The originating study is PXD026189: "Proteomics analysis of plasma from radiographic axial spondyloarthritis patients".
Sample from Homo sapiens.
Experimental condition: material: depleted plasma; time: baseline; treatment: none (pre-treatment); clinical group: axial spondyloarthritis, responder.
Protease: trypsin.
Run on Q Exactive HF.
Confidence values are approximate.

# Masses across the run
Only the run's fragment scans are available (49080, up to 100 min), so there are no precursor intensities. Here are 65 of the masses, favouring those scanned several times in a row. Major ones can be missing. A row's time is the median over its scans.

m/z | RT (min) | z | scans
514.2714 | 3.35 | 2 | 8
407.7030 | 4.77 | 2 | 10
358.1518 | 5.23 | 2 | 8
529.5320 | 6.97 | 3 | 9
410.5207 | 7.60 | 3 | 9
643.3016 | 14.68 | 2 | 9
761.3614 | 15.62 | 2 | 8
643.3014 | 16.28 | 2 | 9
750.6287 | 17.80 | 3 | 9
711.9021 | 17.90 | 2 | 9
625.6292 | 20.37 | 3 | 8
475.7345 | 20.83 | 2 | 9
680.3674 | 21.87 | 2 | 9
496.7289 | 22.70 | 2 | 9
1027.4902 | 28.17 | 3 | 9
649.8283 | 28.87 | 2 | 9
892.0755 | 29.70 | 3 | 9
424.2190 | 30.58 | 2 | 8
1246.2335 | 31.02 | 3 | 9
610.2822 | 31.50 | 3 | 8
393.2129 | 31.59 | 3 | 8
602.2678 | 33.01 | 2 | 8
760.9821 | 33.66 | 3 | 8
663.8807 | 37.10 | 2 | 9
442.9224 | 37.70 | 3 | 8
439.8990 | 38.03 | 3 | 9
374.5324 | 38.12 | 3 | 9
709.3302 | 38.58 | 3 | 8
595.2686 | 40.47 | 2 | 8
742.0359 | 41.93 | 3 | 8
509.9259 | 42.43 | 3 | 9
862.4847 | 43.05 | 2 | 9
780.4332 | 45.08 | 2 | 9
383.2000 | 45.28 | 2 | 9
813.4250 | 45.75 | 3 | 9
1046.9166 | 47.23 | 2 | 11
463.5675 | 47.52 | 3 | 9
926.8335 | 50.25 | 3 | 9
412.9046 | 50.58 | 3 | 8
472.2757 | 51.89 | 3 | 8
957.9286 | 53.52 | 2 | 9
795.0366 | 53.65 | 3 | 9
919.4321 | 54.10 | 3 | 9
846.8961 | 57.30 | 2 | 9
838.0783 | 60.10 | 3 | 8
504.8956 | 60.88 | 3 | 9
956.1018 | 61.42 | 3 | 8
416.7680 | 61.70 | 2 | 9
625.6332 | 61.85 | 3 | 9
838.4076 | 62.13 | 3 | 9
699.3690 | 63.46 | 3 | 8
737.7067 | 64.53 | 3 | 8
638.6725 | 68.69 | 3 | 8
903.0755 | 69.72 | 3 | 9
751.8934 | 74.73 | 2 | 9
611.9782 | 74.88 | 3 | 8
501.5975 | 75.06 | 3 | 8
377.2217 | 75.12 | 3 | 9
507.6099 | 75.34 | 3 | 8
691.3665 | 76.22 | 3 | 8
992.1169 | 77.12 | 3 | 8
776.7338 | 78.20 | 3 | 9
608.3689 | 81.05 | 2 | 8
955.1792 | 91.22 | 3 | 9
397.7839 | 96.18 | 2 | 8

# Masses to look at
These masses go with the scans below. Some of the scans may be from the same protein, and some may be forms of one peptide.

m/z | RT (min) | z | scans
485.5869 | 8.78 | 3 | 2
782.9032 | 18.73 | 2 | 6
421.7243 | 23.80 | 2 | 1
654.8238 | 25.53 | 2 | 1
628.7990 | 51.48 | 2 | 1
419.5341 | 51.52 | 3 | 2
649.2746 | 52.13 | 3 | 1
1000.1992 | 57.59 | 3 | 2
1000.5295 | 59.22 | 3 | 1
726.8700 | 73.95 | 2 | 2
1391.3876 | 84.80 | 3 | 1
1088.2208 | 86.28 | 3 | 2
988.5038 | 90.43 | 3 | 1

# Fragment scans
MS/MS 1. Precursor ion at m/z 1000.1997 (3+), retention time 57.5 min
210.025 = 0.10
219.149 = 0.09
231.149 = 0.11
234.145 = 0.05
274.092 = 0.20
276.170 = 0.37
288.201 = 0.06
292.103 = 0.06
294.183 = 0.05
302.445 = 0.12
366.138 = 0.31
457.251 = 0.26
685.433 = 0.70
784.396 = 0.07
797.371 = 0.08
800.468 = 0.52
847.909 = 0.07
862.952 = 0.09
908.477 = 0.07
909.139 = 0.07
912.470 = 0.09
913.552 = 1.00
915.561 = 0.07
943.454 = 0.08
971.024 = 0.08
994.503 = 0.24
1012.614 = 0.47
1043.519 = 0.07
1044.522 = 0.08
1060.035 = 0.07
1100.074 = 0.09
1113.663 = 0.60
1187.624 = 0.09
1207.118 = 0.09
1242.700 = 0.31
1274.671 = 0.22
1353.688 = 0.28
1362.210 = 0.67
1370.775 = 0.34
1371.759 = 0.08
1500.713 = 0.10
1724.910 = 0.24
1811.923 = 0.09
Labelled peaks: 276.170 b2+, 288.201 y2+, 294.183 b5++, 457.251 b4-NH3+, 685.433 y6+, 800.468 y7+, 862.952 y15++, 908.477 y24+++, 913.552 y8+, 943.454 b16++, 1012.614 y9+, 1043.519 b18++, 1100.074 b19++, 1113.663 y10+, 1187.624 b10+, 1242.700 y11+, 1274.671 b11+, 1353.688 y24-NH3++, 1362.210 y24++, 1370.775 y12+, 1724.910 y15+, 1811.923 y16+
Best match: FKPTLSQQQ[+0.9840]KSPEQQETVLDGNLIIR
Assignment confidence: 30%
Close rivals: FKPTLSQQ[+0.9840]QKSPEQQETVLDGNLIIR [30%]; FKPTLSQ[+0.9840]QQKSPEQQETVLDGNLIIR [25%]
From: Inter-alpha-trypsin inhibitor heavy chain H4 (ITIH4, Q14624)

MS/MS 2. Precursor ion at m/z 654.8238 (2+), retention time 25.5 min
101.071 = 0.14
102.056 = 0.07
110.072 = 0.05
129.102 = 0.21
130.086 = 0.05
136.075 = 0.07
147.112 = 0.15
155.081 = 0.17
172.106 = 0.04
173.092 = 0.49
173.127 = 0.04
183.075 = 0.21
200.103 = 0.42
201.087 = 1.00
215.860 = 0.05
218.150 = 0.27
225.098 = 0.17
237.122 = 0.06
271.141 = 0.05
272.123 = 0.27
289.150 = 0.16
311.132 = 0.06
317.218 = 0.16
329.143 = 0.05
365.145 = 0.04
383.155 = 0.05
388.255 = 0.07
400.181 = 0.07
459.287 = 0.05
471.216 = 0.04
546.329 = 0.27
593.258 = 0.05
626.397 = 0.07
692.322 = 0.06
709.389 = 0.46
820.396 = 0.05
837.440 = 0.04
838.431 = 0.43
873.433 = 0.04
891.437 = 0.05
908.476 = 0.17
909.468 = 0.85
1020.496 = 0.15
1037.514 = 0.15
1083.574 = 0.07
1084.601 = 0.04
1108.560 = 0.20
Labelled peaks: 101.071 immonium Q, 102.056 immonium E, 129.102 y1-H2O+, 130.086 y1-NH3+, 136.075 immonium Y, 147.112 y1+, 172.106 int(AQ-CO), 173.092 a2+, 183.075 b2-H2O+, 200.103 int(AQ), 201.087 b2+, 218.150 y2+, 271.141 int(AQA), 272.123 b3+, 311.132 int(EAQ-H2O), 317.218 y3+, 329.143 int(EAQ), 383.155 b4-NH3+, 388.255 y4+, 400.181 b4+, 459.287 y5+, 471.216 b5+, 546.329 y6+, 709.389 y7+, 838.431 y8+, 909.468 y9+, 1020.496 y10-NH3+, 1037.514 y10+, 1108.560 y11+
Best match: AEAQAQ[+0.9840]YSAAVAK
Assignment confidence: 99%
From: Inter-alpha-trypsin inhibitor heavy chain H4 (ITIH4, Q14624)

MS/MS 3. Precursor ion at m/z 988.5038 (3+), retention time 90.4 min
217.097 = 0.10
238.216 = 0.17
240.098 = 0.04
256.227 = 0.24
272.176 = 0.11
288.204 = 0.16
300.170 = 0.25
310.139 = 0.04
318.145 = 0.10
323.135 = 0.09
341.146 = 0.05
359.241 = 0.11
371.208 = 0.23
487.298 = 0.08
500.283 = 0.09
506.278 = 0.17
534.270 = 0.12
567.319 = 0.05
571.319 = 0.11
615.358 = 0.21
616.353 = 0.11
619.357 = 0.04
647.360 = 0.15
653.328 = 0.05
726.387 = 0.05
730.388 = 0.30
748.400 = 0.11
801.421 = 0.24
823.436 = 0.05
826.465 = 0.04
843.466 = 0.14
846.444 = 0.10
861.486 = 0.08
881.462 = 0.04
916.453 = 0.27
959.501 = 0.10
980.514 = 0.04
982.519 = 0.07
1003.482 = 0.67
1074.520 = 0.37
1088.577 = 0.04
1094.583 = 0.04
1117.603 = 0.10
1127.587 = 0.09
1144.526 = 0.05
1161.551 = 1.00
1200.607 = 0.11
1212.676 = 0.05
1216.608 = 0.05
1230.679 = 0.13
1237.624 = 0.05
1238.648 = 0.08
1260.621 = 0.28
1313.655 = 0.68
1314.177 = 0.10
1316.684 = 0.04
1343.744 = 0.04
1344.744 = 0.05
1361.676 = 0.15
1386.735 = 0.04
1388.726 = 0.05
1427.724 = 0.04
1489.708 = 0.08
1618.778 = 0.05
Labelled peaks: 272.176 a2+, 288.204 y2+, 300.170 b2+, 359.241 y3+, 371.208 b3+, 487.298 y4+, 506.278 a4+, 534.270 b4+, 615.358 y5+, 619.357 a5+, 647.360 b5+, 730.388 y6+, 748.400 b6+, 801.421 y7+, 843.466 b7-H2O+, 861.486 b7+, 916.453 y8+, 1003.482 y9+, 1074.520 y10+, 1144.526 y11-NH3+, 1161.551 y11+, 1260.621 y12+, 1344.744 b11+, 1361.676 y13+, 1489.708 y14+, 1618.778 y15+
Best match: LWAYLTIQQ[+0.9840]LLEQTVSASDADQQALR selected as M+1
Assignment confidence: 30%
Close rivals: LWAYLTIQ[+0.9840]QLLEQTVSASDADQQALR selected as M+1 [30%]; LWAYLTIQ[+0.9840]Q[+0.9840]LLEQTVSASDADQQALR [20%]
From: Inter-alpha-trypsin inhibitor heavy chain H4 (ITIH4, Q14624), if the peptide is right

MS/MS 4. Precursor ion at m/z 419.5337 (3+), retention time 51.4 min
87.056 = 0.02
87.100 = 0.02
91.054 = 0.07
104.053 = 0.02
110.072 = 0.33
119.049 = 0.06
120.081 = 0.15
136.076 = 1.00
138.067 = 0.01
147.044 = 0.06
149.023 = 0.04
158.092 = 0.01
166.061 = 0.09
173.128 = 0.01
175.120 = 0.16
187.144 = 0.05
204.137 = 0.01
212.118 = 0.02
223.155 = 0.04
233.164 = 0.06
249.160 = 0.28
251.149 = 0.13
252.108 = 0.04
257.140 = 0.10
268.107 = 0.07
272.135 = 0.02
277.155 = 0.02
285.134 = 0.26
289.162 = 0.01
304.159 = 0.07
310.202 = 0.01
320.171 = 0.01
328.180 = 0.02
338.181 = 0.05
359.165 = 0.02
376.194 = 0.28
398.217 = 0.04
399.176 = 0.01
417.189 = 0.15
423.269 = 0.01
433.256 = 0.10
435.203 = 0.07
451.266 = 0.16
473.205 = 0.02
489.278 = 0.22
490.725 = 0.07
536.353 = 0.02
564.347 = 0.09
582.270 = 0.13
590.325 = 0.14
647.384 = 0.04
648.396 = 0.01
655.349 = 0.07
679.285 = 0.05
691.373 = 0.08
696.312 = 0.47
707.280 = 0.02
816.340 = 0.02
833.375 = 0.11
Labelled peaks: 87.056 immonium N, 104.053 immonium M, 110.072 immonium H, 120.081 immonium F, 136.076 immonium Y, 158.092 y1-NH3+, 175.120 y1+, 249.160 a2+, 252.108 int(HN), 257.140 int(FH-CO), 277.155 b2+, 285.134 int(FH), 304.159 y2+, 398.217 int(IFH), 399.176 int(FHN), 417.189 y6++, 435.203 y3+, 490.725 y7++, 582.270 y4+, 679.285 y5-NH3+, 696.312 y5+, 816.340 y6-NH3+, 833.375 y6+
Best match: YIFHNFMER
Assignment confidence: 99%
From: Inter-alpha-trypsin inhibitor heavy chain H4 (ITIH4, Q14624)
Further peaks fit a co-eluting peptide: HLSLLTTLSNR [z=3] - 251.149 b2+, 289.162 y2+, 338.181 b3+, 376.194 y3+, 451.266 b4+, 489.278 y4+, 590.325 y5+, 691.373 y6+

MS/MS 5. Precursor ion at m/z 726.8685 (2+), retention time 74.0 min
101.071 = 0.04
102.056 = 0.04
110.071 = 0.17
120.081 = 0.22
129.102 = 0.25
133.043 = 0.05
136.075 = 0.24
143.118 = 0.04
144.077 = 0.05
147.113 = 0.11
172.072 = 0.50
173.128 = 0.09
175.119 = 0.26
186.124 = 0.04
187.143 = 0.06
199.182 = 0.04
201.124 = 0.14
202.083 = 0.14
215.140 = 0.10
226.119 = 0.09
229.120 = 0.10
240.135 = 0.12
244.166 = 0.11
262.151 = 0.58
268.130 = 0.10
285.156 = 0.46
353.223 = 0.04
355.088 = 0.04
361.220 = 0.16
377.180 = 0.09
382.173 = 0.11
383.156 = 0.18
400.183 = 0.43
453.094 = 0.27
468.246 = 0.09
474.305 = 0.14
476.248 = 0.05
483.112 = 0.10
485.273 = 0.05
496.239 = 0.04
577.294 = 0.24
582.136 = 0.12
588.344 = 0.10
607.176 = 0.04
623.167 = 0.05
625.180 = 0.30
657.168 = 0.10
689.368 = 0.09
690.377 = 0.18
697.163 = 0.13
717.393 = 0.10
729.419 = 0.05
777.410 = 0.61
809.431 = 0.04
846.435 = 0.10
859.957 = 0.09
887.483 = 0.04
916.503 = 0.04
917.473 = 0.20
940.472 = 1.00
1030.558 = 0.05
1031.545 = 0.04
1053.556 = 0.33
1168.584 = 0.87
Labelled peaks: 136.075 immonium Y, 144.077 a2+, 172.072 b2+, 173.128 int(SL-CO), 175.119 y1+, 187.143 int(LT-CO), 201.124 int(SL), 215.140 int(LT), 229.120 int(ID), 262.151 y2+, 268.130 b3-NH3+, 285.156 b3+, 377.180 y3+, 382.173 b4-H2O+, 383.156 b4-NH3+, 400.183 b4+, 476.248 y4+, 496.239 b5-NH3+, 577.294 y5+, 690.377 y6+, 777.410 y7+, 940.472 y8+, 1053.556 y9+, 1168.584 y10+
Best match: NGIDIYSLTVDSR
Assignment confidence: 99%
From: Inter-alpha-trypsin inhibitor heavy chain H4 (ITIH4, Q14624)

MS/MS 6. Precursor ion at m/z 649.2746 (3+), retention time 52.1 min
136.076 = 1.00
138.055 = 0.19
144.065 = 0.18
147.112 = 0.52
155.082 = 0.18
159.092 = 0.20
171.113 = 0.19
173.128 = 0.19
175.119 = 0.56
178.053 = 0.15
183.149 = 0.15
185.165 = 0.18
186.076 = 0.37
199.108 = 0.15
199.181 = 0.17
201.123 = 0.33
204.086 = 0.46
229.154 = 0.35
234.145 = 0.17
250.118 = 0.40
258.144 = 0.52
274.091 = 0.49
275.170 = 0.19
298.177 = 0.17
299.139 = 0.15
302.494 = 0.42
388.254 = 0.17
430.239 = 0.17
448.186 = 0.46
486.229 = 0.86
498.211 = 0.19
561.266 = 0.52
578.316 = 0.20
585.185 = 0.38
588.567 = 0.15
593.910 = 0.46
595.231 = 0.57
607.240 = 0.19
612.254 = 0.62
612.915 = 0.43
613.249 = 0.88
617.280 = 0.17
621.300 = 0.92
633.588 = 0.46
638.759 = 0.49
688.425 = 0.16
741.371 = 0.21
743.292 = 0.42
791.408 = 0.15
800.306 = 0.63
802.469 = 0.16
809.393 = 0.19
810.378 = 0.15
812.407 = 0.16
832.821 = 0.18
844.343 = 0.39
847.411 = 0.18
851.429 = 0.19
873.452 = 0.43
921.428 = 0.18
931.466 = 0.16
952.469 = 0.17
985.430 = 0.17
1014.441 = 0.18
Labelled peaks: 136.076 immonium Y, 171.113 a2+, 175.119 y1+, 199.108 b2+, 498.211 y3+, 595.231 y4-NH3+, 612.254 y4+, 613.249 y10-H2O++, 743.292 y5+, 800.306 b7-NH3+, 844.343 y6+, 1014.441 y8+
Best match: TPEN[+0.9840]YPNDGLTMNYC[+57.0215]R
Assignment confidence: 55%
Close rivals: TPENYPN[+0.9840]DGLTMNYC[+57.0215]R [30%]
From: Apolipoprotein(a) (LPA, P08519)

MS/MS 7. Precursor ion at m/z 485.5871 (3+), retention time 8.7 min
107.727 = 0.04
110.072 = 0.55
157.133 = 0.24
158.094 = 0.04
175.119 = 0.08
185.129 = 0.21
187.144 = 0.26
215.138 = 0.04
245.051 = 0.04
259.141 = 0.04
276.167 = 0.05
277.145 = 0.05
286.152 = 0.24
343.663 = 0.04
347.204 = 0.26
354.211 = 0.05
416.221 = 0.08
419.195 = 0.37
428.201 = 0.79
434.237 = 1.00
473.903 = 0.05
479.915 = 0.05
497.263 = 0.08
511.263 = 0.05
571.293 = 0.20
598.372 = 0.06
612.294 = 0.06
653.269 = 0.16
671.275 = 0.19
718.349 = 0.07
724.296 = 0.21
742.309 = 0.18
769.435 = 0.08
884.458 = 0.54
Labelled peaks: 110.072 immonium H, 158.094 y1-NH3+, 175.119 y1+, 187.144 a2+, 215.138 b2+, 259.141 y2-NH3+, 276.167 y2+, 277.145 y5-H2O++, 286.152 y5++, 343.663 y6++, 347.204 y3+, 354.211 b3-NH3+, 416.221 y4-H2O+, 434.237 y4+, 479.915 prec-NH3+++, 511.263 b9++, 571.293 y5+, 598.372 b5+, 612.294 y11-NH3++, 769.435 b7+, 884.458 b8+
Best match: TLRVQGNDHSATR
Assignment confidence: 99%
From: Inter-alpha-trypsin inhibitor heavy chain H4 (ITIH4, Q14624)

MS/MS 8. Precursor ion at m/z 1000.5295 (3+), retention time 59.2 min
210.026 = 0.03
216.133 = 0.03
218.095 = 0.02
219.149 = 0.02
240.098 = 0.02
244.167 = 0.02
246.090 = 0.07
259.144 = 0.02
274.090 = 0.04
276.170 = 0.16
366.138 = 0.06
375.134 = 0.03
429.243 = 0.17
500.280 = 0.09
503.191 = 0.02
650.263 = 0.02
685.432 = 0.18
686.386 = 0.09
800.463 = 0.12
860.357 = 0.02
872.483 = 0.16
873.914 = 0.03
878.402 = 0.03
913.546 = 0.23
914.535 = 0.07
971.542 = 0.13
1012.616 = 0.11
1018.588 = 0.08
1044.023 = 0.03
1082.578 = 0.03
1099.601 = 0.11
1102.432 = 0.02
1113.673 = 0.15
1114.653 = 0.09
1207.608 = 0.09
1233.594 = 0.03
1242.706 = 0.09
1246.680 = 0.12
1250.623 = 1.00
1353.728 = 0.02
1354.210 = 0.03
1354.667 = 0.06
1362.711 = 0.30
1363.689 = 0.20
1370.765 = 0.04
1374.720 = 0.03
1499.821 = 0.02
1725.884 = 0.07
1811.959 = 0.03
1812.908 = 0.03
Labelled peaks: 259.144 b2-NH3+, 276.170 b2+, 685.432 y6+, 800.463 y7+, 913.546 y8+, 1012.616 y9+, 1044.023 b18++, 1113.673 y10+, 1242.706 y11+, 1353.728 b12-H2O+, 1354.210 y24-NH3++, 1362.711 y24++, 1370.765 y12+, 1499.821 y13+, 1725.884 y15+, 1812.908 y16+
Best match: FKPTLSQQ[+0.9840]QKSPEQ[+0.9840]QETVLDGNLIIR
Assignment confidence: 20%
Close rivals: FKPTLSQ[+0.9840]QQKSPEQ[+0.9840]QETVLDGNLIIR [20%]; FKPTLSQQQ[+0.9840]KSPEQ[+0.9840]QETVLDGNLIIR [20%]; FKPTLSQ[+0.9840]Q[+0.9840]QKSPEQQETVLDGNLIIR [5%]
From: Inter-alpha-trypsin inhibitor heavy chain H4 (ITIH4, Q14624), if the peptide is right

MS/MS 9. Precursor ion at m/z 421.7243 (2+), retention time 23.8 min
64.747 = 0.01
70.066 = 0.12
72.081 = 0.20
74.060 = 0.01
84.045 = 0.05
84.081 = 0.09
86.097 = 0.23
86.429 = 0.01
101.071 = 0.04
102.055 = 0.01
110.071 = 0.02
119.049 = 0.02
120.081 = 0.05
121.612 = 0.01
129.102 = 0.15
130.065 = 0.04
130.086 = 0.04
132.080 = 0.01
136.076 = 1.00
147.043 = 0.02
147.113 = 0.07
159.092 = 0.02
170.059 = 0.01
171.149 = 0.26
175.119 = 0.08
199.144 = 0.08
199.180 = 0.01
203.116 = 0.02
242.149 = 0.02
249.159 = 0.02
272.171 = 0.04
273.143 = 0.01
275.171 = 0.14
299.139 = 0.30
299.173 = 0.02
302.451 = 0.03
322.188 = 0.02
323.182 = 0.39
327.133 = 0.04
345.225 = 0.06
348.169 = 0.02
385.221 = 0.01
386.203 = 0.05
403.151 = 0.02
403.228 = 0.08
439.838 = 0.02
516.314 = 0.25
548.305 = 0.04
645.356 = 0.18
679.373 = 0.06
Labelled peaks: 84.045 immonium Q-NH3, 84.081 immonium K-NH3, 86.097 immonium L/I, 101.071 immonium Q, 129.102 y1-H2O+, 130.086 y1-NH3+, 136.076 immonium Y, 147.113 y1+, 242.149 int(LQ), 275.171 y3+, 299.139 a2+, 299.173 int(LQG), 327.133 b2+, 385.221 y4-H2O+, 386.203 y4-NH3+, 403.228 y4+, 516.314 y5+, 679.373 y6+
Best match: YYLQGAK
Assignment confidence: 99%
From: Inter-alpha-trypsin inhibitor heavy chain H4 (ITIH4, Q14624)

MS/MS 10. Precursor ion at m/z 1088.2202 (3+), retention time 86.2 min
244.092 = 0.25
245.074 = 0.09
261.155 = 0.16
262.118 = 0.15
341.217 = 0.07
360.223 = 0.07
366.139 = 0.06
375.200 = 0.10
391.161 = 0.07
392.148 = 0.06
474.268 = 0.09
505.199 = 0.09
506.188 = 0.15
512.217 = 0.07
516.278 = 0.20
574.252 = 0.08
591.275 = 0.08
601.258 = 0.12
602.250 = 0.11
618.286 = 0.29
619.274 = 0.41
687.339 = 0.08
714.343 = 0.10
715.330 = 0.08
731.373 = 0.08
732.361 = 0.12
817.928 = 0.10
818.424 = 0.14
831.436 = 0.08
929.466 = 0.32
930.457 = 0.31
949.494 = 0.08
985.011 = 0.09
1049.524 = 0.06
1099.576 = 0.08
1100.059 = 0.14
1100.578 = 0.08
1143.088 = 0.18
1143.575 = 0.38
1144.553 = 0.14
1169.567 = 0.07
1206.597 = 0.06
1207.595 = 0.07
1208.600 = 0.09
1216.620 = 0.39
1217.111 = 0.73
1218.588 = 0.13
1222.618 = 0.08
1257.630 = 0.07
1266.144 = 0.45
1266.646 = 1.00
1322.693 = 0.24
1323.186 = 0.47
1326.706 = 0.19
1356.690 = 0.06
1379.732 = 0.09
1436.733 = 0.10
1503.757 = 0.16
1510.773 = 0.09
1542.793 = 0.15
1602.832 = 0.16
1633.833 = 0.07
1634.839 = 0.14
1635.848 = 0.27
Labelled peaks: 244.092 b2+, 261.155 y2+, 262.118 int(FN), 341.217 int(NLI), 360.223 y3+, 375.200 int(FNL), 391.161 b3+, 474.268 y4+, 505.199 b4+, 601.258 b5-NH3+, 618.286 b5+, 714.343 b6-NH3+, 731.373 b6+, 929.466 y9+, 949.494 y17++, 985.011 y18++, 1049.524 y19++, 1100.059 y20++, 1143.575 y21++, 1207.595 b21-NH3++, 1208.600 y22-NH3++, 1217.111 y22++, 1257.630 y23-H2O++, 1266.646 y23++, 1323.186 y24++, 1379.732 y25++, 1436.733 y26++
Best match: DQFNLIVFSTEATQ[+0.9840]WRPSLVPASAENVNK
Assignment confidence: 55%
Close rivals: DQFN[+0.9840]LIVFSTEATQWRPSLVPASAENVNK [20%]; DQFNLIVFSTEATQWRPSLVPASAEN[+0.9840]VNK [10%]
From: Inter-alpha-trypsin inhibitor heavy chain H4 (ITIH4, Q14624)

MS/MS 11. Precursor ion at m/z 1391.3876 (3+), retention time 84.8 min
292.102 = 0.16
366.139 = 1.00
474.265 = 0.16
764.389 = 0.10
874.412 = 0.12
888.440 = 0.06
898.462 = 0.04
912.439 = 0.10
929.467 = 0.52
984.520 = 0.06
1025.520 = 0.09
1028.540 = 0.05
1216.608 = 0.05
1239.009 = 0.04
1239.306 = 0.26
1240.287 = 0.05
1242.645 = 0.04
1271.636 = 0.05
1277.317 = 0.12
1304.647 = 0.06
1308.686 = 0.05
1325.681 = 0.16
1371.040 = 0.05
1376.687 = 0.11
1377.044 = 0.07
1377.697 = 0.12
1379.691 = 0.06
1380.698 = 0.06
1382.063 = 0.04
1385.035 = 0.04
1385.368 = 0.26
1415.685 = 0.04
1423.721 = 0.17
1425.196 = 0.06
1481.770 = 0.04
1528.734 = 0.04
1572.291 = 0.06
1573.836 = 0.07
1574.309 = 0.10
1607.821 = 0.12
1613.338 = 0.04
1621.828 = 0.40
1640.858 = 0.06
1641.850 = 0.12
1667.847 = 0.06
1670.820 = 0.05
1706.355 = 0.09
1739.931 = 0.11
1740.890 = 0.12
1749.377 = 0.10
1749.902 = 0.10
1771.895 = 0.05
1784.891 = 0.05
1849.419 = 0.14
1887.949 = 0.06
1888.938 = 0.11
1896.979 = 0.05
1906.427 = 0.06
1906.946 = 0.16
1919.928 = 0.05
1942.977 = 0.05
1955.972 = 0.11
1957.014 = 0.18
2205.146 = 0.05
Labelled peaks: 474.265 y4+, 764.389 b13++, 898.462 y16++, 912.439 y9-NH3+, 929.467 y9+, 984.520 y18++, 1025.520 b9+, 1028.540 y10+, 1216.608 y22++, 1277.317 y34+++, 1308.686 y13-NH3+, 1325.681 y13+, 1385.035 prec-H2O+++, 1385.368 prec-NH3+++, 1423.721 b24++, 1481.770 y14+, 1572.291 b27++, 1573.836 y28++, 1613.338 b28-NH3++, 1621.828 b28++, 1640.858 b14+, 1641.850 b14+ iso1, 1667.847 y15+, 1739.931 b15+, 1740.890 b31-NH3++, 1749.377 b31++, 1784.891 b32++, 1849.419 b33++, 1896.979 y17+, 1906.427 b34++, 1906.946 y34-NH3++, 1955.972 b35++, 1957.014 b17-NH3+
Best match: ILDDLSPRDQFNLIVFSTEATQWRPSLVPASAENVNK selected as M+1
Assignment confidence: 90%
From: Inter-alpha-trypsin inhibitor heavy chain H4 (ITIH4, Q14624)

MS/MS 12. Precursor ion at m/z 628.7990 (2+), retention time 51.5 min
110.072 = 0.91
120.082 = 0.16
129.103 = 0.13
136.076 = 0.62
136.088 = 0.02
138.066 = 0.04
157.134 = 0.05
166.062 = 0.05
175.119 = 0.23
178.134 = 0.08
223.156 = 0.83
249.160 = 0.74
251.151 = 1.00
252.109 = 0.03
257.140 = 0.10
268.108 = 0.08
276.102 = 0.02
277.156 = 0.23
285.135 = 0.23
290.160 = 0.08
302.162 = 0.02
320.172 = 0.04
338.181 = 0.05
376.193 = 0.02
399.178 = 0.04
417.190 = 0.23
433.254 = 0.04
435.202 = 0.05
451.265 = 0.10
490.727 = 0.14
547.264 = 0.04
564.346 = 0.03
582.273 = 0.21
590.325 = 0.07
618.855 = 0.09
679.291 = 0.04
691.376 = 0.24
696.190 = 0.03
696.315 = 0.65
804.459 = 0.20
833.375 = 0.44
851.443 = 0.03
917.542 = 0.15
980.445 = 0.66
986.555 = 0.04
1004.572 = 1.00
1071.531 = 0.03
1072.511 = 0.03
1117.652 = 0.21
The same neutral mass as scan 4, in a different charge state and at about the same time. The peaks in common include that scan's b2+, y1+, y3+, y4+, y5+, y6+, y6++ and y7++.
Labelled peaks: 110.072 immonium H, 120.082 immonium F, 136.076 immonium Y, 175.119 y1+, 249.160 a2+, 252.109 int(HN), 257.140 int(FH-CO), 277.156 b2+, 285.135 int(FH), 399.178 int(FHN), 417.190 y6++, 435.202 y3+, 490.727 y7++, 547.264 y8++, 582.273 y4+, 679.291 y5-NH3+, 696.315 y5+, 833.375 y6+, 980.445 y7+
Best match: YIFHNFMER
Assignment confidence: 99%
From: Inter-alpha-trypsin inhibitor heavy chain H4 (ITIH4, Q14624)
Further peaks fit a co-eluting peptide: HLSLLTTLSNR [z=2] - 251.151 b2+, 338.181 b3+, 376.193 y3+, 451.265 b4+, 590.325 y5+, 691.376 y6+, 804.459 y7+, 917.542 y8+, 1004.572 y9+

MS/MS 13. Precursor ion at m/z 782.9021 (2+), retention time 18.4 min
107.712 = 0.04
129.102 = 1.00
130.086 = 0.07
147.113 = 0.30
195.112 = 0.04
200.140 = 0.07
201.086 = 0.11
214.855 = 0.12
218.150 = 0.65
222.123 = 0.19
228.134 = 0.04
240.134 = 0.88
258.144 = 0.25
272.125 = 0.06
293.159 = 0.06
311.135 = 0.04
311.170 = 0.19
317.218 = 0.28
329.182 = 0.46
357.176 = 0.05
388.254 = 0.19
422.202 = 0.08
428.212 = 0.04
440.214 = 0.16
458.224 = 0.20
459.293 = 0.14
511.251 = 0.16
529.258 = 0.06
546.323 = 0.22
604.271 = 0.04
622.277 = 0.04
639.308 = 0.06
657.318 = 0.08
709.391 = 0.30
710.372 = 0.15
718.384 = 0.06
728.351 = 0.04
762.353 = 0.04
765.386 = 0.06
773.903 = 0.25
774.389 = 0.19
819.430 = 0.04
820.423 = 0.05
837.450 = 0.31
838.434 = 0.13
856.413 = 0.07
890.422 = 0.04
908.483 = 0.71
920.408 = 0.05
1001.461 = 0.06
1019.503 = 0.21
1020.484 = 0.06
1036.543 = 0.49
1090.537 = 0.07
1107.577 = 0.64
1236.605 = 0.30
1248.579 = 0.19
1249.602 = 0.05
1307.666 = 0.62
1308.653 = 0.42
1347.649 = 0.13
Compared with scan 2, this peptide measures about 256.16 Da heavier. Shared peaks include scan 2's y1+, y2+, y3+, y4+, y5+, y6+ and y7+.
Labelled peaks: 129.102 y1-H2O+, 130.086 y1-NH3+, 147.113 y1+, 200.140 y2-H2O+, 201.086 int(AE), 218.150 y2+, 240.134 b2-H2O+, 258.144 b2+, 272.125 int(AEA), 311.170 b3-H2O+, 317.218 y3+, 329.182 b3+, 388.254 y4+, 440.214 b4-H2O+, 458.224 b4+, 459.293 y5+, 511.251 b5-H2O+, 529.258 b5+, 546.323 y6+, 639.308 b6-H2O+, 657.318 b6+, 709.391 y7+, 718.384 y14++, 728.351 b7+, 773.903 prec-H2O++, 774.389 prec-NH3++, 819.430 y8-H2O+, 820.423 y8-NH3+, 837.450 y8+, 856.413 b8+, 908.483 y9+, 1001.461 b9-H2O+, 1019.503 y10-NH3+, 1036.543 y10+, 1090.537 y11-NH3+, 1107.577 y11+, 1236.605 y12+, 1248.579 b12+, 1307.666 y13+, 1347.649 b13+
Best match: EKAEAQAQYSAAVAK
Assignment confidence: 99%
From: Inter-alpha-trypsin inhibitor heavy chain H4 (ITIH4, Q14624)

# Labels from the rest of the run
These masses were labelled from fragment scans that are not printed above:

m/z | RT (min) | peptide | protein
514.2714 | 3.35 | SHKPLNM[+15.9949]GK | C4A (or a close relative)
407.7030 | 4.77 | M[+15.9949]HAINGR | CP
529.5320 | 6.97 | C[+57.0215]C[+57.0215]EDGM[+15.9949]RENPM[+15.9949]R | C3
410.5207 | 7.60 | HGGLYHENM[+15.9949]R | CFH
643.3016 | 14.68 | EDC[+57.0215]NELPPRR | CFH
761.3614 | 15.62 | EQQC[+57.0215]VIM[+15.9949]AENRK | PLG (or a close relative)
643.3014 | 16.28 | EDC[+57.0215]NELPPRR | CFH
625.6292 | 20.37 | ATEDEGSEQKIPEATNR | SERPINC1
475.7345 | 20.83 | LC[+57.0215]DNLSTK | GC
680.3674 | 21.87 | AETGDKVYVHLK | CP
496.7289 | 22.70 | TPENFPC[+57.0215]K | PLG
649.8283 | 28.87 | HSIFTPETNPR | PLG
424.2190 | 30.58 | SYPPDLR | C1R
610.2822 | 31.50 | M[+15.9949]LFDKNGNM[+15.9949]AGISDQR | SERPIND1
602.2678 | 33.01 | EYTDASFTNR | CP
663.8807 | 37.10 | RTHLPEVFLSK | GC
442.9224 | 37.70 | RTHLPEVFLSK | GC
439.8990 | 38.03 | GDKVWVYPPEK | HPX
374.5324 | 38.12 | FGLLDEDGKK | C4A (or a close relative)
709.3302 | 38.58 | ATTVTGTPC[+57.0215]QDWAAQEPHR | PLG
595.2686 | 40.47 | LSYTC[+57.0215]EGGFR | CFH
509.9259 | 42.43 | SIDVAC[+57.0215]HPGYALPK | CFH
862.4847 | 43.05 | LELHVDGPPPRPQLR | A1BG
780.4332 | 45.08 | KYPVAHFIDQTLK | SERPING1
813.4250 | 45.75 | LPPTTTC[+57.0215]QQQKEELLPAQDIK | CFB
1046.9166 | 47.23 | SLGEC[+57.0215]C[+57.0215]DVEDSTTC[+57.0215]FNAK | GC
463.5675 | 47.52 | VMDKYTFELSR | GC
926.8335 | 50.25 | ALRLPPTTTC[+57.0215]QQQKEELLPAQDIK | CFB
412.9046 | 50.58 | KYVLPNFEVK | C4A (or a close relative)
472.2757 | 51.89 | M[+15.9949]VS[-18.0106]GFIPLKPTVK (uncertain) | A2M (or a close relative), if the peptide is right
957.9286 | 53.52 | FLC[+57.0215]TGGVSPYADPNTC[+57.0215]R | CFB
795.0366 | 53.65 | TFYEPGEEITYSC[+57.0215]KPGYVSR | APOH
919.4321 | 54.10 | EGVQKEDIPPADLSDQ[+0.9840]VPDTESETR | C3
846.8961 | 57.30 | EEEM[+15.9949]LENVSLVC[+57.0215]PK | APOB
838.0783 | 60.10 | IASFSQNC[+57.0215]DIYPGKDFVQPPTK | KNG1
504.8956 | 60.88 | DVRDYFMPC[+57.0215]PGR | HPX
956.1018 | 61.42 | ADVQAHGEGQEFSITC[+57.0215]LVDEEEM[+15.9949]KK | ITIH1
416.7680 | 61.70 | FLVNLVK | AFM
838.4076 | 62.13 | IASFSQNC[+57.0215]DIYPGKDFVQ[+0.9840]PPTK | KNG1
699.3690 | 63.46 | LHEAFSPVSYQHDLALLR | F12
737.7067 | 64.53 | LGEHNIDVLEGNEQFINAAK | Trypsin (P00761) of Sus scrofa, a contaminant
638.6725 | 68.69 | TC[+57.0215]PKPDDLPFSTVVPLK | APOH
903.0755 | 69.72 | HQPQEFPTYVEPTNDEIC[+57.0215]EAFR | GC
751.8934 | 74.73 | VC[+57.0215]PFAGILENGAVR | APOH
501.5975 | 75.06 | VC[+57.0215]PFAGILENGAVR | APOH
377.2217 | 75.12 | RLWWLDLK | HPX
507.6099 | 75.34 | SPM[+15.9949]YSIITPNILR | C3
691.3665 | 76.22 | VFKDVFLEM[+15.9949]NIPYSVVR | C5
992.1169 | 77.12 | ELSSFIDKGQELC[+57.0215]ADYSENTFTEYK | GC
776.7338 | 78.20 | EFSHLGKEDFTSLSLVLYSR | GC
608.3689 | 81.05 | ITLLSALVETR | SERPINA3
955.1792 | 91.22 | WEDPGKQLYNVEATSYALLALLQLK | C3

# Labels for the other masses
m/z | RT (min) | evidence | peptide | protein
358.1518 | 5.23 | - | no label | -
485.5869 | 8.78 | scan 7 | TLRVQGNDHSATR | ITIH4
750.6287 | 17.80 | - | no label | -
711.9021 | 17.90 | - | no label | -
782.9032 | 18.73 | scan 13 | EKAEAQAQYSAAVAK | ITIH4
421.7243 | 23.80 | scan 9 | YYLQGAK | ITIH4
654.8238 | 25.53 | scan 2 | AEAQAQ[+0.9840]YSAAVAK | ITIH4
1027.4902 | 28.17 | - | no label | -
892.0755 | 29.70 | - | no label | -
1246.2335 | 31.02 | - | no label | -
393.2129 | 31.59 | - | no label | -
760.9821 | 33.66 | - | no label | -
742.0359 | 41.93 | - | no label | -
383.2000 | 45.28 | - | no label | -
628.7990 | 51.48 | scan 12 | YIFHNFMER | ITIH4
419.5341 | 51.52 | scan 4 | YIFHNFMER | ITIH4
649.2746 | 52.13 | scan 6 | TPEN[+0.9840]YPNDGLTMNYC[+57.0215]R (uncertain) | LPA
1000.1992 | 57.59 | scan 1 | FKPTLSQQQ[+0.9840]KSPEQQETVLDGNLIIR (site uncertain) | ITIH4
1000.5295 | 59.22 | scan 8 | FKPTLSQQ[+0.9840]QKSPEQ[+0.9840]QETVLDGNLIIR (only a guess) | ITIH4, if the peptide is right
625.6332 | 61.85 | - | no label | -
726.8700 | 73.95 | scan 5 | NGIDIYSLTVDSR | ITIH4
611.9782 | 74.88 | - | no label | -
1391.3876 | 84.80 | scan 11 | ILDDLSPRDQFNLIVFSTEATQWRPSLVPASAENVNK selected as M+1 | ITIH4
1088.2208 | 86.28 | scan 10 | DQFNLIVFSTEATQ[+0.9840]WRPSLVPASAENVNK (site uncertain) | ITIH4
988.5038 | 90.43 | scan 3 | LWAYLTIQQ[+0.9840]LLEQTVSASDADQQALR selected as M+1 (only a guess) | ITIH4, if the peptide is right
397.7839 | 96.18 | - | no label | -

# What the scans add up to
- Scans 1, 2, 4, 5, 7, 9, 10, 11, 12 and 13: 9 peptides of Inter-alpha-trypsin inhibitor heavy chain H4 (ITIH4, Q14624). These scans cover residues 31-43, 97-111, 215-240, 300-336, 538-546, 627-633 and 896-908 of its 930 residues. Scans 3 and 8 may belong here too.